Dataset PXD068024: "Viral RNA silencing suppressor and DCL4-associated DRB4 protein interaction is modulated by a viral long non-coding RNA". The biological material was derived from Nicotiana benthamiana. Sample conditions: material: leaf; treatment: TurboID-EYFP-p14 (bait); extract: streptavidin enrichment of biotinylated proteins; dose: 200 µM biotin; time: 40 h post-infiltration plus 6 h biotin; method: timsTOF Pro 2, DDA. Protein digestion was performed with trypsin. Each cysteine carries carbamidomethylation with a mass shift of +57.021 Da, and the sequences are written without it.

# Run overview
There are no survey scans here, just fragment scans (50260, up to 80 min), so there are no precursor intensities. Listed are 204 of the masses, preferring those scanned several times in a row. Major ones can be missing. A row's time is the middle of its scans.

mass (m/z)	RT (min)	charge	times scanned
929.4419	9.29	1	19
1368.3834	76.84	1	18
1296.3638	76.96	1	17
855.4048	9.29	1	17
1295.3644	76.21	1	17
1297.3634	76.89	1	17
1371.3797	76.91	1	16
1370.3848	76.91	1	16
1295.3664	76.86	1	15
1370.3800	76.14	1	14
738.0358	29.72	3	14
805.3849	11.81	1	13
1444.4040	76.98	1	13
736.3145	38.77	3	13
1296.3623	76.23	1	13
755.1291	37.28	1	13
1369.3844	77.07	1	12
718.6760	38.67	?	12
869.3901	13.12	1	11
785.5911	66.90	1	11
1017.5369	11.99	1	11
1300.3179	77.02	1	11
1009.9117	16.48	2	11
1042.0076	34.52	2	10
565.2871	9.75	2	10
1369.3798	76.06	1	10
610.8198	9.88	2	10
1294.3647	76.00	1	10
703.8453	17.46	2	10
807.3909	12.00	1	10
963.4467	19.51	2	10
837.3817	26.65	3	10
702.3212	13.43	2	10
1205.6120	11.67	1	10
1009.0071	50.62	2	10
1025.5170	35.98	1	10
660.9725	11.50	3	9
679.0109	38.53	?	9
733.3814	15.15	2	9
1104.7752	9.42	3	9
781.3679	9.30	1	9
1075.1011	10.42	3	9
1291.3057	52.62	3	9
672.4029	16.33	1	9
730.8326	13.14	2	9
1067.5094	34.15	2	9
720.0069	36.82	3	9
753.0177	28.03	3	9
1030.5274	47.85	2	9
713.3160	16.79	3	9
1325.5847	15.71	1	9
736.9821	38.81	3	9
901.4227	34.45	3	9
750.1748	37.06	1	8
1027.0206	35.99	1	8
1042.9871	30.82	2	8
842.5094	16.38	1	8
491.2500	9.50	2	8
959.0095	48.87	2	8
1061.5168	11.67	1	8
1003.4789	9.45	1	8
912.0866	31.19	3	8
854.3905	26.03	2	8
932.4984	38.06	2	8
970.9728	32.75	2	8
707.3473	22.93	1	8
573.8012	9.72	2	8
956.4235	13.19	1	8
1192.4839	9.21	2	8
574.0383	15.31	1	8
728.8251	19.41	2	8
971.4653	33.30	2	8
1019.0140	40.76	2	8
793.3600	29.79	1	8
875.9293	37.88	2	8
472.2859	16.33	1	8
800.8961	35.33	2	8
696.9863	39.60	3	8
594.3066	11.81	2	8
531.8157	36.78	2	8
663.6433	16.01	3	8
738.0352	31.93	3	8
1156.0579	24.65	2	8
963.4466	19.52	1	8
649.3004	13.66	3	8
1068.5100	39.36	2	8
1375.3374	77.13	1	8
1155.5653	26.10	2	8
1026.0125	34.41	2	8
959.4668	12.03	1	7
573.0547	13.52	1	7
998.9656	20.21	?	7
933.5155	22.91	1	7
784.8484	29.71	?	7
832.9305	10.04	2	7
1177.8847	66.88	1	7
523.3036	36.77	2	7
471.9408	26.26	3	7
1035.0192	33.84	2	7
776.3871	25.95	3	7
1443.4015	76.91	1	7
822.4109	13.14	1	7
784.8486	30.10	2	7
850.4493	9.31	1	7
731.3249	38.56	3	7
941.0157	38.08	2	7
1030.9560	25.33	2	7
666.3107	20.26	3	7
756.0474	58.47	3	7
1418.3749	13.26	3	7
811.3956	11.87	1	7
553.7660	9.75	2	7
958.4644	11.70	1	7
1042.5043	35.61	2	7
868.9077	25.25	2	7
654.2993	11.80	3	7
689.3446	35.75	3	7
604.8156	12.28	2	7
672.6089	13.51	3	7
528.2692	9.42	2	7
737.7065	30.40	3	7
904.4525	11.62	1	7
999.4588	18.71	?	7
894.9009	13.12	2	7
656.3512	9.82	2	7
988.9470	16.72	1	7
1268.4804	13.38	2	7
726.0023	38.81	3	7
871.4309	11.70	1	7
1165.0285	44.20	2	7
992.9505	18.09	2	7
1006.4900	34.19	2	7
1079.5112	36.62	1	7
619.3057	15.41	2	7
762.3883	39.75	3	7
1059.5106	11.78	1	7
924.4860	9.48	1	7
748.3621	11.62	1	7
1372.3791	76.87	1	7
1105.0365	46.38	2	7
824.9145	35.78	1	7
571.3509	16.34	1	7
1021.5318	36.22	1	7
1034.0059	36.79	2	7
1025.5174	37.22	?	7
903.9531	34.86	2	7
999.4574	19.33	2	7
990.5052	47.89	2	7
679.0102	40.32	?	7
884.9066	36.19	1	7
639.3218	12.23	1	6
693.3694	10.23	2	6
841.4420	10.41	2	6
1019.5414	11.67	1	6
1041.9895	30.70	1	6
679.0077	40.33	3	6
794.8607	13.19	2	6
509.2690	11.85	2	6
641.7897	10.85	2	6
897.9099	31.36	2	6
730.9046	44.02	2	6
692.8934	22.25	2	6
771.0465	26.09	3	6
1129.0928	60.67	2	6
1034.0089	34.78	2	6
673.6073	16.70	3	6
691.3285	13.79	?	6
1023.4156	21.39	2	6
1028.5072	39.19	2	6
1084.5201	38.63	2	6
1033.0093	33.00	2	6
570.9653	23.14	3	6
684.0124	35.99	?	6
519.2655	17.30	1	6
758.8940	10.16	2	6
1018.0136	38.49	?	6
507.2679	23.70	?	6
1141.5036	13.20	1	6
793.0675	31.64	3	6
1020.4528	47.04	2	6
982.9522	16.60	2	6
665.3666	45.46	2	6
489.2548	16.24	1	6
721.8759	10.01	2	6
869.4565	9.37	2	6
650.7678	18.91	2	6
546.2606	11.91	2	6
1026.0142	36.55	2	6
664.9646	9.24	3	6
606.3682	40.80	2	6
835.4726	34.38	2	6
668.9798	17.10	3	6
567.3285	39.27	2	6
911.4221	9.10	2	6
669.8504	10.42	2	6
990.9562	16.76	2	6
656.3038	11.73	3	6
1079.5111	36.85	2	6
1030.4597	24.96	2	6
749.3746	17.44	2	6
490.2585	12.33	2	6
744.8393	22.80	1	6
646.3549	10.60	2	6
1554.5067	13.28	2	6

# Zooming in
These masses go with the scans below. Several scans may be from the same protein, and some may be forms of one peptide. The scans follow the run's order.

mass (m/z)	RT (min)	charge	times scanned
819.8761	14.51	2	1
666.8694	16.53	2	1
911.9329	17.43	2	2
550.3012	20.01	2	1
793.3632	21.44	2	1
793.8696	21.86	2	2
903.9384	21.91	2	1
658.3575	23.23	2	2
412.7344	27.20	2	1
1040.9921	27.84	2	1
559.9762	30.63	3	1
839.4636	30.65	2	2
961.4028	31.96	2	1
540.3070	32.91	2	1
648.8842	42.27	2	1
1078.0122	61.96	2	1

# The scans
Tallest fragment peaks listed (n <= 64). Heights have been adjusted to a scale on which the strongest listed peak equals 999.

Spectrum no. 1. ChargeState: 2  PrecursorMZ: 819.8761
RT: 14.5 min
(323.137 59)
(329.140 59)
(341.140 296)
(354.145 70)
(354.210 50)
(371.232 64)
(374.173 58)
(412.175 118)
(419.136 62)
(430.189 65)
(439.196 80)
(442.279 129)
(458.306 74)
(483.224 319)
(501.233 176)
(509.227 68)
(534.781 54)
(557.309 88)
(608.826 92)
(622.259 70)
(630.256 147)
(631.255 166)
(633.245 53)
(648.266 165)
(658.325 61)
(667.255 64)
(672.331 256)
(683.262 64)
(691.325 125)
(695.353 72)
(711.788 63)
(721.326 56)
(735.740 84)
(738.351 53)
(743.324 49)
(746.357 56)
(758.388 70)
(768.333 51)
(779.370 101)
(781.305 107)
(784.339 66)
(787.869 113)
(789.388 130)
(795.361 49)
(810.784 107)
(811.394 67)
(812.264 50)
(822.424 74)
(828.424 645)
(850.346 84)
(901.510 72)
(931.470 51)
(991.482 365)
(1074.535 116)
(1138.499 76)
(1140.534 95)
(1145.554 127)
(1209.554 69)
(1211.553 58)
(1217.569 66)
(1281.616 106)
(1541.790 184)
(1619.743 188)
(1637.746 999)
Best hit: EQTAAM(ox)YGVDDAPVR (99%)
From: Uncharacterized protein LOC104230414 (LOC104230414, A0A1U7X4X5, Nicotiana sylvestris)
Annotated peaks:
  828.424 y8
  991.482 y9
  483.224 b5-H2O
  341.140 b3-H2O
  672.331 y6
  501.233 b5
  648.266 b6
  630.256 b6-H2O
  442.279 y4
  1145.554 y11-CH4SO
  691.325 y13++
  412.175 b4-H2O
  557.309 y5
  850.346 b8-H2O
  1138.499 y10
  1209.554 y11
  811.394 y8-NH3
  430.189 b4
  746.357 y14-H2O++
  354.210 y3-NH3

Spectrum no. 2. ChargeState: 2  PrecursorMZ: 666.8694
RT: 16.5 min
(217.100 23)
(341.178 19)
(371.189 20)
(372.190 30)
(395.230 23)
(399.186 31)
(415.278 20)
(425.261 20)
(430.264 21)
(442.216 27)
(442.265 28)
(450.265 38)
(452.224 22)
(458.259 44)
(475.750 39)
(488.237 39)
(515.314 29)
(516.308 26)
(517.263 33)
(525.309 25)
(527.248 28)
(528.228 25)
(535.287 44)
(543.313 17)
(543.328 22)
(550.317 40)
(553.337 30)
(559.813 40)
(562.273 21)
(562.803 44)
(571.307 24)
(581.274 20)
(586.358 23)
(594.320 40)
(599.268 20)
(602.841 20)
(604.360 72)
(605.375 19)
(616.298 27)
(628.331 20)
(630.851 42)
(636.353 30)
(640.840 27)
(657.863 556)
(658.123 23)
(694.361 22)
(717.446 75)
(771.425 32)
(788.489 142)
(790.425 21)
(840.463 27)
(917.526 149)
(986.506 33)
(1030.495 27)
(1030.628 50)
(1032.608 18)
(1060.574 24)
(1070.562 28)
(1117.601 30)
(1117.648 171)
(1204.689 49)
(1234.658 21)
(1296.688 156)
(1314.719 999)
Best hit: QSSLEALKETVK (99%)
From: Uncharacterized protein LOC104230414 (LOC104230414, A0A1U7X4X5, Nicotiana sylvestris)
Annotated peaks:
  657.863 prec-H2O++
  1117.648 y10
  917.526 y8
  788.489 y7
  717.446 y6
  604.360 y5
  1030.628 y9
  1204.689 y11
  458.259 y4-H2O
  535.287 b10-H2O++
  594.320 y11-NH3++
  550.317 y10-H2O++
  450.265 y8-H2O++
  986.506 b9
  399.186 b4-NH3
  527.248 b5-H2O
  442.265 internal EALK
  616.298 b6
  528.228 b5-NH3
  586.358 y5-H2O
  599.268 b6-NH3
  602.841 y11++

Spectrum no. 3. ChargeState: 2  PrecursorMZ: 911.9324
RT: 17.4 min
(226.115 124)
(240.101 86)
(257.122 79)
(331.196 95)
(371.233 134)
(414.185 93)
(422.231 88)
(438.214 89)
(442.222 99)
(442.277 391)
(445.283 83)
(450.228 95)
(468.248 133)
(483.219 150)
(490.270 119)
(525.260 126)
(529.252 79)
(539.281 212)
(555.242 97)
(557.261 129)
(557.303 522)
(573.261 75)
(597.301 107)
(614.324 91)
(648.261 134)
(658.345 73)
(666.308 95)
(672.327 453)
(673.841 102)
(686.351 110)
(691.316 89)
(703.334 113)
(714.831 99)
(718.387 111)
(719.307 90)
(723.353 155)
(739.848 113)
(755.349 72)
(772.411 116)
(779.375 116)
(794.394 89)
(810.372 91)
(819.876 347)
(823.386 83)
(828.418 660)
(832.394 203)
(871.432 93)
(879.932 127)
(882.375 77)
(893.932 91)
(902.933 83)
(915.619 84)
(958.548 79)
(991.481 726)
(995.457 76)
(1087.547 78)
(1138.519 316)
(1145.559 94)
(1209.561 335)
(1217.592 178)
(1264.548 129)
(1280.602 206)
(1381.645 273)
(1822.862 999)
Compared with scan 1, the neutral mass is about 184.11 Da heavier. Recurring here: that scan's y4, y5, y6, y8, y9, y10, y11 and y13++. Moved by the same mass: scan 1's b6 to 832.394 (b8 here).
Best hit: IAEQTAAM(ox)YGVDDAPVR (99%)
From: Uncharacterized protein LOC104230414 (LOC104230414, A0A1U7X4X5, Nicotiana sylvestris)
Annotated peaks:
  1822.862 prec
  991.481 y9
  828.418 y8
  557.303 y5
  672.327 y6
  442.277 y4
  819.876 y15++
  1209.561 y11
  1138.519 y10
  1381.645 y13
  1280.602 y12
  832.394 b8
  723.353 y14-CH4SO++
  371.233 y3
  879.932 prec-CH4SO++
  525.260 b5-H2O
  442.222 b4
  1145.559 y11-CH4SO
  614.324 b6
  691.316 y13++
  902.933 prec-H2O++
  1087.547 b11-CH4SO
  995.457 b9
  755.349 y14++

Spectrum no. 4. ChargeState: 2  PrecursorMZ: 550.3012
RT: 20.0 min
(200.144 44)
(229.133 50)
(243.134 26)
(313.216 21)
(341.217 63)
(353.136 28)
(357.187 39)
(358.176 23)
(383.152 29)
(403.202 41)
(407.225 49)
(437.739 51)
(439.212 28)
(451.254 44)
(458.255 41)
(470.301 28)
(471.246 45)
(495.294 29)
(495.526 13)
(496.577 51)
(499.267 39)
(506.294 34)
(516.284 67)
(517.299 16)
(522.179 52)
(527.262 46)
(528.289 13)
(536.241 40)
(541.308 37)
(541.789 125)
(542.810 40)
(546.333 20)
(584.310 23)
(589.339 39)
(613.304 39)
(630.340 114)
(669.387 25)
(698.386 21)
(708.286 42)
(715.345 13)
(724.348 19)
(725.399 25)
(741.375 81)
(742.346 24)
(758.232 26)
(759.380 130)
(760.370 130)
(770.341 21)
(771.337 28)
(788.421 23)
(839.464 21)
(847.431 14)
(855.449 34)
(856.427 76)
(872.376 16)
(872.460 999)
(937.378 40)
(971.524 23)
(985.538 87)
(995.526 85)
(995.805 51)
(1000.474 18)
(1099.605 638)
Best hit: NILENLNNR (90%)
From: RNA polymerase II-associated factor 1 homolog (LOC104234834, A0A1U7X7E9, Nicotiana sylvestris)
Annotated peaks:
  872.460 y7
  759.380 y6
  541.789 prec-NH3++
  630.340 y5
  985.538 y8
  741.375 y6-H2O
  516.284 y4
  341.217 b3
  403.202 y3
  499.267 y4-NH3
  613.304 y5-NH3
  855.449 y7-NH3
  243.134 internal LE
  742.346 y6-NH3
  584.310 b5

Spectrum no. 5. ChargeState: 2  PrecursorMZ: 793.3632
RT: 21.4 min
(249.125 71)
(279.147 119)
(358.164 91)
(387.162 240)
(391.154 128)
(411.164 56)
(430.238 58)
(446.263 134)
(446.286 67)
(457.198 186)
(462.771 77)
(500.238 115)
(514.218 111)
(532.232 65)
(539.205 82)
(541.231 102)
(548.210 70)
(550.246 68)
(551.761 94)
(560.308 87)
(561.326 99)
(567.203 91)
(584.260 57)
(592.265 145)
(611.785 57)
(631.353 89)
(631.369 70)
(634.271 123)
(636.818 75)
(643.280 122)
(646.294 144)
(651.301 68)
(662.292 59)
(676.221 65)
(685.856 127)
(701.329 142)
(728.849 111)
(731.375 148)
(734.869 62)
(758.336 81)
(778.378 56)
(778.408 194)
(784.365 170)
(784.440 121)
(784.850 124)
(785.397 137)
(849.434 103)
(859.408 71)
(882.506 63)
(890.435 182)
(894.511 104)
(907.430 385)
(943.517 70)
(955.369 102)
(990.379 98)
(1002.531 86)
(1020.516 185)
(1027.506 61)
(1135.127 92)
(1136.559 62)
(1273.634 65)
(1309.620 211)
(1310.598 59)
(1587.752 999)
Best hit: EFSSDIEM(ox)ANSALR (99%)
From: Uncharacterized protein LOC107759096 (LOC107759096, A0AC58TYV4, Nicotiana tabacum)
Annotated peaks:
  907.430 y8
  1309.620 y12
  1020.516 y9
  784.365 prec-H2O++
  646.294 y12-H2O++
  784.850 prec-NH3++
  728.849 y13++
  955.369 b8
  631.353 y6
  560.308 y5
  249.125 a2
  611.785 y11++
  778.378 y7

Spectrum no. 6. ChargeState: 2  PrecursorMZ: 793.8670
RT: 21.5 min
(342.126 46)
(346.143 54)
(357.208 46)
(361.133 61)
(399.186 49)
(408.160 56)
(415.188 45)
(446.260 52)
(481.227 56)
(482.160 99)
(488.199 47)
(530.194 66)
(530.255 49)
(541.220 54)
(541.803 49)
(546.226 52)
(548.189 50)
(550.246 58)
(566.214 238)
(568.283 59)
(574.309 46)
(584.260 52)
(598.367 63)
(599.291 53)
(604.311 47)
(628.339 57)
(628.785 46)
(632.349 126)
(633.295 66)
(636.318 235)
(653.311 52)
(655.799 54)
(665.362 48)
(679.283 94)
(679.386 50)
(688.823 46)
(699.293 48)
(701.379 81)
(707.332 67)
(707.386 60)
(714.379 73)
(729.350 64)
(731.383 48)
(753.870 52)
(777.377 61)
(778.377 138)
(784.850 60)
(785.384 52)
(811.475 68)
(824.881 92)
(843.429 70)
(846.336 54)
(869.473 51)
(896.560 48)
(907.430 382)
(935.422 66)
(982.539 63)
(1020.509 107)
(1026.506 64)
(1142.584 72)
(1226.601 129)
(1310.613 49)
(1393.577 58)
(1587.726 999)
Best hit: EFSSDIEM(ox)ANSALR isolated at M+1 (60%) / anything else (40%)
From: Uncharacterized protein LOC107759096 (LOC107759096, A0AC58TYV4, Nicotiana tabacum), if the peptide is right
Annotated peaks:
  907.430 y8
  566.214 b5
  778.377 y7
  1020.509 y9
  679.283 b6
  843.429 y8-CH4SO
  784.850 prec-NH3++
  568.283 y10++
  1393.577 b13-H2O
  346.143 b3-H2O
  548.189 b5-H2O

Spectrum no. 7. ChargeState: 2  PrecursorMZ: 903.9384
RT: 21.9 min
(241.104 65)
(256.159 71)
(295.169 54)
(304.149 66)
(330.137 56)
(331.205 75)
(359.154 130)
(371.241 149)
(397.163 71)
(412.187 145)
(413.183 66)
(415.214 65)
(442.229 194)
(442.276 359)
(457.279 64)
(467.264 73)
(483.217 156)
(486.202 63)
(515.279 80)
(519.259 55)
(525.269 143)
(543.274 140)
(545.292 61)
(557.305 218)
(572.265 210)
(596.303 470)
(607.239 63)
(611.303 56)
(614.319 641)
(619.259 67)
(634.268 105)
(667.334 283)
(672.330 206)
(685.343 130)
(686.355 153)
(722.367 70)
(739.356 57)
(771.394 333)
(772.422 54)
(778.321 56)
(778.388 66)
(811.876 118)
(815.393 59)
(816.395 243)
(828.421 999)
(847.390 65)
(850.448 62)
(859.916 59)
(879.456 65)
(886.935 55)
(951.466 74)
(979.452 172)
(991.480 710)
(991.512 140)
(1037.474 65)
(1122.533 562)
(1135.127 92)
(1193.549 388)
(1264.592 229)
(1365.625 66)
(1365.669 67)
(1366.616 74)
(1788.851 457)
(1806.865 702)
Compared with scan 3, this peptide measures about 15.99 Da lighter. The peaks in common include scan 3's b4, b6, y3, y4, y5, y6, y8 and y9. Moved by the same mass: scan 3's b8 to 816.395, b9 to 979.452, y10 to 1122.533, y11 to 1193.549, y12 to 1264.592.
Best hit: IAEQTAAMYGVDDAPVR (99%)
From: Uncharacterized protein LOC104230414 (LOC104230414, A0A1U7X4X5, Nicotiana sylvestris)
Annotated peaks:
  828.421 y8
  991.480 y9
  1806.865 prec
  614.319 b6
  1122.533 y10
  596.303 b6-H2O
  1193.549 y11
  442.276 y4
  771.394 y7
  667.334 b7-H2O
  816.395 b8
  1264.592 y12
  557.305 y5
  672.330 y6
  442.229 b4
  979.452 b9
  371.241 y3
  525.269 b5-H2O
  543.274 b5
  359.154 internal EQT
  685.343 b7
  811.876 y15++
  515.279 a5
  1365.625 b13
  847.390 y16++

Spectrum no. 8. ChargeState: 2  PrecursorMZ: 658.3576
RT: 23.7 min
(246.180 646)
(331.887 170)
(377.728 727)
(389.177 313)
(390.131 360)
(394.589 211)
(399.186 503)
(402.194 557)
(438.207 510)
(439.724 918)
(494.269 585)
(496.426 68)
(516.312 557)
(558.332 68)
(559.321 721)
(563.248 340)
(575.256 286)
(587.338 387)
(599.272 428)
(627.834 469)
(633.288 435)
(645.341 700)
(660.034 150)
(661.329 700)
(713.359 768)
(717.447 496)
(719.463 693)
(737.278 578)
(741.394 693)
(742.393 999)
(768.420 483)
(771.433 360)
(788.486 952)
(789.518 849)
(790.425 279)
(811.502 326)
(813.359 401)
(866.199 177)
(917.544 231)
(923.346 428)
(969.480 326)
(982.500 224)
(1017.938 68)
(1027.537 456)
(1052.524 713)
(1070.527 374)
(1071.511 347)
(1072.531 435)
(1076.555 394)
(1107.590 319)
Against scan 2, the neutral mass is about 17.02 Da lighter. The peaks in common include that scan's y6, y7 and y8. Shifted by that mass: that scan's b6 to 599.272, b9 to 969.480.
Best hit: (pyro)-QSSLEALKETVK (99%)
From: Uncharacterized protein LOC104230414 (LOC104230414, A0A1U7X4X5, Nicotiana sylvestris)
Annotated peaks:
  788.486 y7
  559.321 y10++
  1052.524 b10-H2O
  246.180 y2
  399.186 b4
  717.447 y6
  599.272 b6
  587.338 y5-NH3
  1070.527 b10
  969.480 b9
  917.544 y8

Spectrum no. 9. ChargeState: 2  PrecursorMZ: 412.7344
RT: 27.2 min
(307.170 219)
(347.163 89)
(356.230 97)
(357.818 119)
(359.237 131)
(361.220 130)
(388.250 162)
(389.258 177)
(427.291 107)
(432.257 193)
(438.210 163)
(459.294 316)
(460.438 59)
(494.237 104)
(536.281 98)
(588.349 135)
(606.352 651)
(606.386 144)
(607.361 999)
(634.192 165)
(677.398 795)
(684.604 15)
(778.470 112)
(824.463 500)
Best hit: FAFAGLAK (95%)
From: Uncharacterized protein LOC107759096 (LOC107759096, A0AC58TYV4, Nicotiana tabacum)
Annotated peaks:
  677.398 y7
  606.352 y6
  824.463 prec
  459.294 y5
  388.250 y4
  494.237 b5

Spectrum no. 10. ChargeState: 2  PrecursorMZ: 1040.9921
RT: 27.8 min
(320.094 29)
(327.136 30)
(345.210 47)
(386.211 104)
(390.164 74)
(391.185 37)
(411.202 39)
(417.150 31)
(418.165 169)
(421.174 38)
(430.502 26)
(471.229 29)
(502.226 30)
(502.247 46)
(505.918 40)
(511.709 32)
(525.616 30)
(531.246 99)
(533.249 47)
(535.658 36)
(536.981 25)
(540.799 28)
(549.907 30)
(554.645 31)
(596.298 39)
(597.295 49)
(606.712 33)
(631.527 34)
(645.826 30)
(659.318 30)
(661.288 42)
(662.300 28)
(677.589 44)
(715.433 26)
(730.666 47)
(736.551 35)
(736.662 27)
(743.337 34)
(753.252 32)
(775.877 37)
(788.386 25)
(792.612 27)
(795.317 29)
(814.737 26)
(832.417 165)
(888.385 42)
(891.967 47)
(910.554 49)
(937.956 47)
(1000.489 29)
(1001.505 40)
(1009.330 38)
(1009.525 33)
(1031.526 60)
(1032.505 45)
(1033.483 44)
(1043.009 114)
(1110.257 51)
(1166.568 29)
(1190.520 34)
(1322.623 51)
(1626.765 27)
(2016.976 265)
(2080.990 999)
Best hit: (ac)-M(ox)EVIEVEDSGGYSLKPNR (90%)
From: Uncharacterized protein LOC107759096 (LOC107759096, A0AC58TYV4, Nicotiana tabacum)
Annotated peaks:
  418.165 b3
  832.417 y15++
  386.211 y3
  531.246 b4
  390.164 a3
  1322.623 y12
  597.295 y11++
  937.956 y17-NH3++
  888.385 b7
  775.877 y14++

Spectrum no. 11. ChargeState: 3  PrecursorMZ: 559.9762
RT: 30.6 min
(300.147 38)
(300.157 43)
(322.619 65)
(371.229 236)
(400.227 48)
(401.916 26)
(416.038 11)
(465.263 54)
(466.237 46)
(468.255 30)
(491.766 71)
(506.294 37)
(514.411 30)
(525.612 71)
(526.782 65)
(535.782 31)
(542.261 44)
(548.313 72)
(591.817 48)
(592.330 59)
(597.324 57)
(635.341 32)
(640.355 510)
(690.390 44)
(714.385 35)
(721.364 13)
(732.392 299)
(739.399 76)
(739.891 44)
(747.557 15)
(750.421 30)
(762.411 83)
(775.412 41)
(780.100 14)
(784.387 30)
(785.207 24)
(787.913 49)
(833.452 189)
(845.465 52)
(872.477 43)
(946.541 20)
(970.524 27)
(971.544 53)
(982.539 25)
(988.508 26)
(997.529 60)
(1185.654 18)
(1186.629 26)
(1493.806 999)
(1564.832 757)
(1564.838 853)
Best hit: IADVPLSHLPEPVYK (99%)
From: Uncharacterized protein LOC104230414 (LOC104230414, A0A1U7X4X5, Nicotiana sylvestris)
Annotated peaks:
  1493.806 y13
  1564.838 y14
  640.355 y11++
  732.392 y6
  833.452 b8
  491.766 y8++
  526.782 y9-NH3++
  845.465 y7
  300.157 b3
  506.294 y4
  714.385 y6-H2O
  635.341 y5
  982.539 y8
  946.541 b9

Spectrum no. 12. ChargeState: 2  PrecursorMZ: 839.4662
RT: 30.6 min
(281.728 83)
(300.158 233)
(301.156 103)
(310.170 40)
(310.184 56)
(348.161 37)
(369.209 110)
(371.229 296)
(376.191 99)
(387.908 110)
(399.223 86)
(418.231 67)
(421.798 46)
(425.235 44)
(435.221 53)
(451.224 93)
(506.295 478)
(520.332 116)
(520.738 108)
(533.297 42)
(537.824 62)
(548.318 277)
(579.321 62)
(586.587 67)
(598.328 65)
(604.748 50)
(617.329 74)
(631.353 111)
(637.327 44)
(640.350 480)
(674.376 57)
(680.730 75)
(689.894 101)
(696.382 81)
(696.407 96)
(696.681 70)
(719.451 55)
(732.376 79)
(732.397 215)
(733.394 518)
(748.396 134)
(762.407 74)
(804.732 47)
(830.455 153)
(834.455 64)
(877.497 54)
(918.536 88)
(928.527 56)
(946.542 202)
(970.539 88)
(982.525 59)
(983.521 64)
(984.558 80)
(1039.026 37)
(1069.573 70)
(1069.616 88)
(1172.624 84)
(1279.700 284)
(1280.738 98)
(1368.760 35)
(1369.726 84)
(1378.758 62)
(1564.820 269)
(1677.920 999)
The same neutral mass as scan 11, at another charge and at about the same time. Shared peaks include scan 11's b3, b9, y4, y6, y8, y11++ and y14.
Best hit: IADVPLSHLPEPVYK (99%)
From: Uncharacterized protein LOC104230414 (LOC104230414, A0A1U7X4X5, Nicotiana sylvestris)
Annotated peaks:
  1677.920 prec
  640.350 y11++
  506.295 y4
  371.229 a4
  1279.700 y11
  548.318 internal PLSHL
  1564.820 y14
  300.158 b3
  732.397 y6
  946.542 b9
  830.455 prec-H2O++
  631.353 y11-H2O++
  689.894 y12++
  918.536 a9
  399.223 b4
  1172.624 b11
  696.382 b7
  617.329 y5-H2O
  1069.573 y9
  983.521 y8 M+1
  1378.758 y12
  982.525 y8
  928.527 b9-H2O
  425.235 internal DVPL
  310.170 y2
  1368.760 b13

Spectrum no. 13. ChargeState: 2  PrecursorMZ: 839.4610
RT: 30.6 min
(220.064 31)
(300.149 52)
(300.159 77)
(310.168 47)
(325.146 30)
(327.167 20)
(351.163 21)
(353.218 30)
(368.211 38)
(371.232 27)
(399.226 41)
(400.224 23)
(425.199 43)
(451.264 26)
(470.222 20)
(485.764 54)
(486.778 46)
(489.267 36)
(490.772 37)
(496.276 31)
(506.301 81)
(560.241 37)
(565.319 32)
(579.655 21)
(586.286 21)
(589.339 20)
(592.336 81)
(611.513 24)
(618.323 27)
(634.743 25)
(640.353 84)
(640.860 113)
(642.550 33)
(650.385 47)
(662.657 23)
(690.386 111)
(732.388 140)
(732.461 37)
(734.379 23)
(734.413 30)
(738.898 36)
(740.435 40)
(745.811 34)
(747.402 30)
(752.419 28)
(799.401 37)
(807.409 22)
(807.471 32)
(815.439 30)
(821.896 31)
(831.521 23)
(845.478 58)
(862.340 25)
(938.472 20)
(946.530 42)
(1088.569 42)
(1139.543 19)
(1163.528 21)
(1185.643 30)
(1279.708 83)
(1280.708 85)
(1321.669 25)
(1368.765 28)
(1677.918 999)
Same neutral mass as scan 11, in a different charge state and at about the same time. The peaks in common include scan 11's b3, b9, y4, y6, y7 and y11++.
Best hit: IADVPLSHLPEPVYK (99%)
From: Uncharacterized protein LOC104230414 (LOC104230414, A0A1U7X4X5, Nicotiana sylvestris)
Annotated peaks:
  1677.918 prec
  732.388 y6
  640.860 y11++ M+1
  1280.708 y11 M+1
  640.353 y11++
  1279.708 y11
  506.301 y4
  300.159 b3
  845.478 y7
  946.530 b9
  399.226 b4
  738.898 y13-NH3++
  489.267 y4-NH3
  496.276 b5
  815.439 b8-H2O
  747.402 y13++
  1368.765 b13
  371.232 a4
  618.323 y5-NH3
  451.264 internal LSHL
  586.286 internal PEPVY

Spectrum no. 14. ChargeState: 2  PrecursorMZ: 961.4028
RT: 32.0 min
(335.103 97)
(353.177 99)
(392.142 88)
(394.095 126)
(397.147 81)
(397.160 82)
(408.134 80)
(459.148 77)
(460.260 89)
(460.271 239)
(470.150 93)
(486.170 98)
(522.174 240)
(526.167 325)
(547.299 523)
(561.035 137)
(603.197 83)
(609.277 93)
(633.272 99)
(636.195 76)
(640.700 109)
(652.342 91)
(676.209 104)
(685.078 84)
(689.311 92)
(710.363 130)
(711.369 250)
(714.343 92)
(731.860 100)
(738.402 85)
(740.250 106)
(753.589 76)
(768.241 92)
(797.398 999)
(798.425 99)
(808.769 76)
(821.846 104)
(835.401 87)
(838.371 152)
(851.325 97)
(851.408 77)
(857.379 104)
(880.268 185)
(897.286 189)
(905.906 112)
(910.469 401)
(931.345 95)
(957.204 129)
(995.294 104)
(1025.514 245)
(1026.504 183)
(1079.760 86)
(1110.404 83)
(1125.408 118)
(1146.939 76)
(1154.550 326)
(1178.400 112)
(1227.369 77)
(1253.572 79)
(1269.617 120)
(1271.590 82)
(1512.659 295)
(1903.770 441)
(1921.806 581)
Best hit: DMYDENEDISYSWVR (99%)
From: RNA polymerase II-associated factor 1 homolog (LOC104234834, A0A1U7X7E9, Nicotiana sylvestris)
Annotated peaks:
  797.398 y6
  1921.806 prec
  547.299 y4
  910.469 y7
  1154.550 y9
  1512.659 y12
  1025.514 y8
  460.271 y3
  897.286 b7
  880.268 b7-NH3
  838.371 y13++
  710.363 y5
  1125.408 b9
  995.294 b8-NH3
  768.241 b6
  636.195 b5-H2O

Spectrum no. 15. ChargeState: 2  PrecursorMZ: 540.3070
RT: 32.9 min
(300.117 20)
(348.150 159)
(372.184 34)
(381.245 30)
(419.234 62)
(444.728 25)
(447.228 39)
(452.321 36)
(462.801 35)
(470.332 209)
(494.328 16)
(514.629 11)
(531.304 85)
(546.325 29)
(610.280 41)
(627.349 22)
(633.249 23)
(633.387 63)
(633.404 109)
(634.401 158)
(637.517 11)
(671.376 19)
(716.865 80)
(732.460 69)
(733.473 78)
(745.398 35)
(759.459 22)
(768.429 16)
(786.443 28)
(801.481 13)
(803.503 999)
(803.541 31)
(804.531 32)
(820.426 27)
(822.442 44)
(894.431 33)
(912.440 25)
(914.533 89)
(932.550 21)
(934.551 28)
Best hit: FEAVYPILK (99%)
From: Uncharacterized protein LOC104230414 (LOC104230414, A0A1U7X4X5, Nicotiana sylvestris)
Annotated peaks:
  803.503 y7
  470.332 y4
  348.150 b3
  633.404 y5
  914.533 y8-H2O
  531.304 prec-H2O++
  732.460 y6
  610.280 b5
  447.228 b4
  452.321 y4-H2O
  820.426 b7
  932.550 y8

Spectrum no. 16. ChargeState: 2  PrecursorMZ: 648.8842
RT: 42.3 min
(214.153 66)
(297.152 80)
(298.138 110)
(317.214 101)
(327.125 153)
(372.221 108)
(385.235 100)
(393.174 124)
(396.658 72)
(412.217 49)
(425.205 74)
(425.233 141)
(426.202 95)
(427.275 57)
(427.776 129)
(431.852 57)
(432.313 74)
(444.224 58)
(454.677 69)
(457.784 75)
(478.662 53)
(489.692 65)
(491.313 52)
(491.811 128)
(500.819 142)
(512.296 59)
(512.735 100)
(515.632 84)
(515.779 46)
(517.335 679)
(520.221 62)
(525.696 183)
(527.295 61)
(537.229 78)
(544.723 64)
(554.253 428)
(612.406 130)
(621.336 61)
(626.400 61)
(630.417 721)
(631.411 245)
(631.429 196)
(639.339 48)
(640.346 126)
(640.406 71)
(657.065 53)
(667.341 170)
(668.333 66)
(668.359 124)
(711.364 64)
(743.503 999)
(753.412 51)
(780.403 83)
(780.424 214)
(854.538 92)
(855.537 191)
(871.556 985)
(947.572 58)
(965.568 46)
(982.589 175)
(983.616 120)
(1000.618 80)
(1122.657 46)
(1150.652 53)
Best hit: (pyro)-QVSQQILSLAVK (99%)
From: Uncharacterized protein LOC104230414 (LOC104230414, A0A1U7X4X5, Nicotiana sylvestris)
Annotated peaks:
  743.503 y7
  871.556 y8
  630.417 y6
  517.335 y5
  554.253 b5
  780.424 b7
  982.589 y9-NH3
  667.341 b6
  612.406 y6-H2O
  427.776 y8-NH3++
  298.138 b3
  317.214 y3
  426.202 b4
  854.538 y8-NH3
  537.229 b5-NH3
  427.275 y8-H2O++
  1150.652 b11
  491.313 y9-H2O++
  1122.657 a11

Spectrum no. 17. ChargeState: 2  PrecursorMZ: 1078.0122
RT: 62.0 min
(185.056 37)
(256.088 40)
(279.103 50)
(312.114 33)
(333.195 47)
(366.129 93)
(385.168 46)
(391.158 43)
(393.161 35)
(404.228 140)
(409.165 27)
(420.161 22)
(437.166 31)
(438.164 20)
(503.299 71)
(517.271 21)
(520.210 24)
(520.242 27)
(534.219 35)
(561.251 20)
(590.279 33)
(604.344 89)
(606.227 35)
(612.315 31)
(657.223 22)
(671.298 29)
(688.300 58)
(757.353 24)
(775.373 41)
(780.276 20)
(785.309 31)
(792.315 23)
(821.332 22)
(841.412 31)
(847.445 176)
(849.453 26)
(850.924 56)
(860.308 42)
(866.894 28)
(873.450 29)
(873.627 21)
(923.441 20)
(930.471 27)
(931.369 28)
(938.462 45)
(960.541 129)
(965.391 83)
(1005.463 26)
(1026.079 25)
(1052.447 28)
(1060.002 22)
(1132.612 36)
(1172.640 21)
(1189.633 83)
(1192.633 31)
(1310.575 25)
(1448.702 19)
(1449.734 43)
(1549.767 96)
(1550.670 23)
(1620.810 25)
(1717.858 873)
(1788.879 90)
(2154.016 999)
Best hit: no confident match
A peptide near this m/z would explain some peaks: YDSAPATDGSGTALGWTVAWK [z=2] - y2 333.195, b3 366.129, y3 404.228, b4 437.166, y4 503.299, b5 534.219, y5 604.344, b8 821.332, y7 847.445, b10 965.391, y10 1132.612, y11 1189.633, y15 1549.767, b16 1550.670, y16 1620.810, y17 1717.858

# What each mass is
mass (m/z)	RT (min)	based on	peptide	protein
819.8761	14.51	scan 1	EQTAAM(ox)YGVDDAPVR	Uncharacterized protein LOC104230414 (A0A1U7X4X5)
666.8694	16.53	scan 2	QSSLEALKETVK	Uncharacterized protein LOC104230414 (A0A1U7X4X5)
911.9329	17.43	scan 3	IAEQTAAM(ox)YGVDDAPVR	Uncharacterized protein LOC104230414 (A0A1U7X4X5)
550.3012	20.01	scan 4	NILENLNNR	RNA polymerase II-associated factor 1 homolog (A0A1U7X7E9)
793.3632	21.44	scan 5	EFSSDIEM(ox)ANSALR	Uncharacterized protein LOC107759096 (A0AC58TYV4)
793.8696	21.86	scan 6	EFSSDIEM(ox)ANSALR isolated at M+1 (uncertain)	Uncharacterized protein LOC107759096 (A0AC58TYV4), if the peptide is right
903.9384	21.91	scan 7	IAEQTAAMYGVDDAPVR	Uncharacterized protein LOC104230414 (A0A1U7X4X5)
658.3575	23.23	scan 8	(pyro)-QSSLEALKETVK	Uncharacterized protein LOC104230414 (A0A1U7X4X5)
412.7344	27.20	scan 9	FAFAGLAK	Uncharacterized protein LOC107759096 (A0AC58TYV4)
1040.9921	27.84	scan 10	(ac)-M(ox)EVIEVEDSGGYSLKPNR	Uncharacterized protein LOC107759096 (A0AC58TYV4)
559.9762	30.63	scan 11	IADVPLSHLPEPVYK	Uncharacterized protein LOC104230414 (A0A1U7X4X5)
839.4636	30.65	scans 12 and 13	IADVPLSHLPEPVYK	Uncharacterized protein LOC104230414 (A0A1U7X4X5)
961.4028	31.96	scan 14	DMYDENEDISYSWVR	RNA polymerase II-associated factor 1 homolog (A0A1U7X7E9)
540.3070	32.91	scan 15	FEAVYPILK	Uncharacterized protein LOC104230414 (A0A1U7X4X5)
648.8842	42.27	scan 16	(pyro)-QVSQQILSLAVK	Uncharacterized protein LOC104230414 (A0A1U7X4X5)
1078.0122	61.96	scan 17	unknown	-

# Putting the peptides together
- Scans 1, 2, 3, 7, 8, 11, 12, 13, 15 and 16: 6 peptides of Uncharacterized protein LOC104230414 (LOC104230414, A0A1U7X4X5, Nicotiana sylvestris). These scans cover residues 72-88, 198-212, 399-407, 422-433 and 493-504 of its 587 residues.
- Scans 4 and 14: 2 peptides of RNA polymerase II-associated factor 1 homolog (LOC104234834, A0A1U7X7E9, Nicotiana sylvestris). These scans cover residues 401-409 and 517-531 of its 656 residues.
- Scans 5, 9 and 10: 3 peptides of Uncharacterized protein LOC107759096 (LOC107759096, A0AC58TYV4, Nicotiana tabacum). These scans cover residues 1-18, 75-82 and 90-103 of its 257 residues. Scan 6 may belong here too.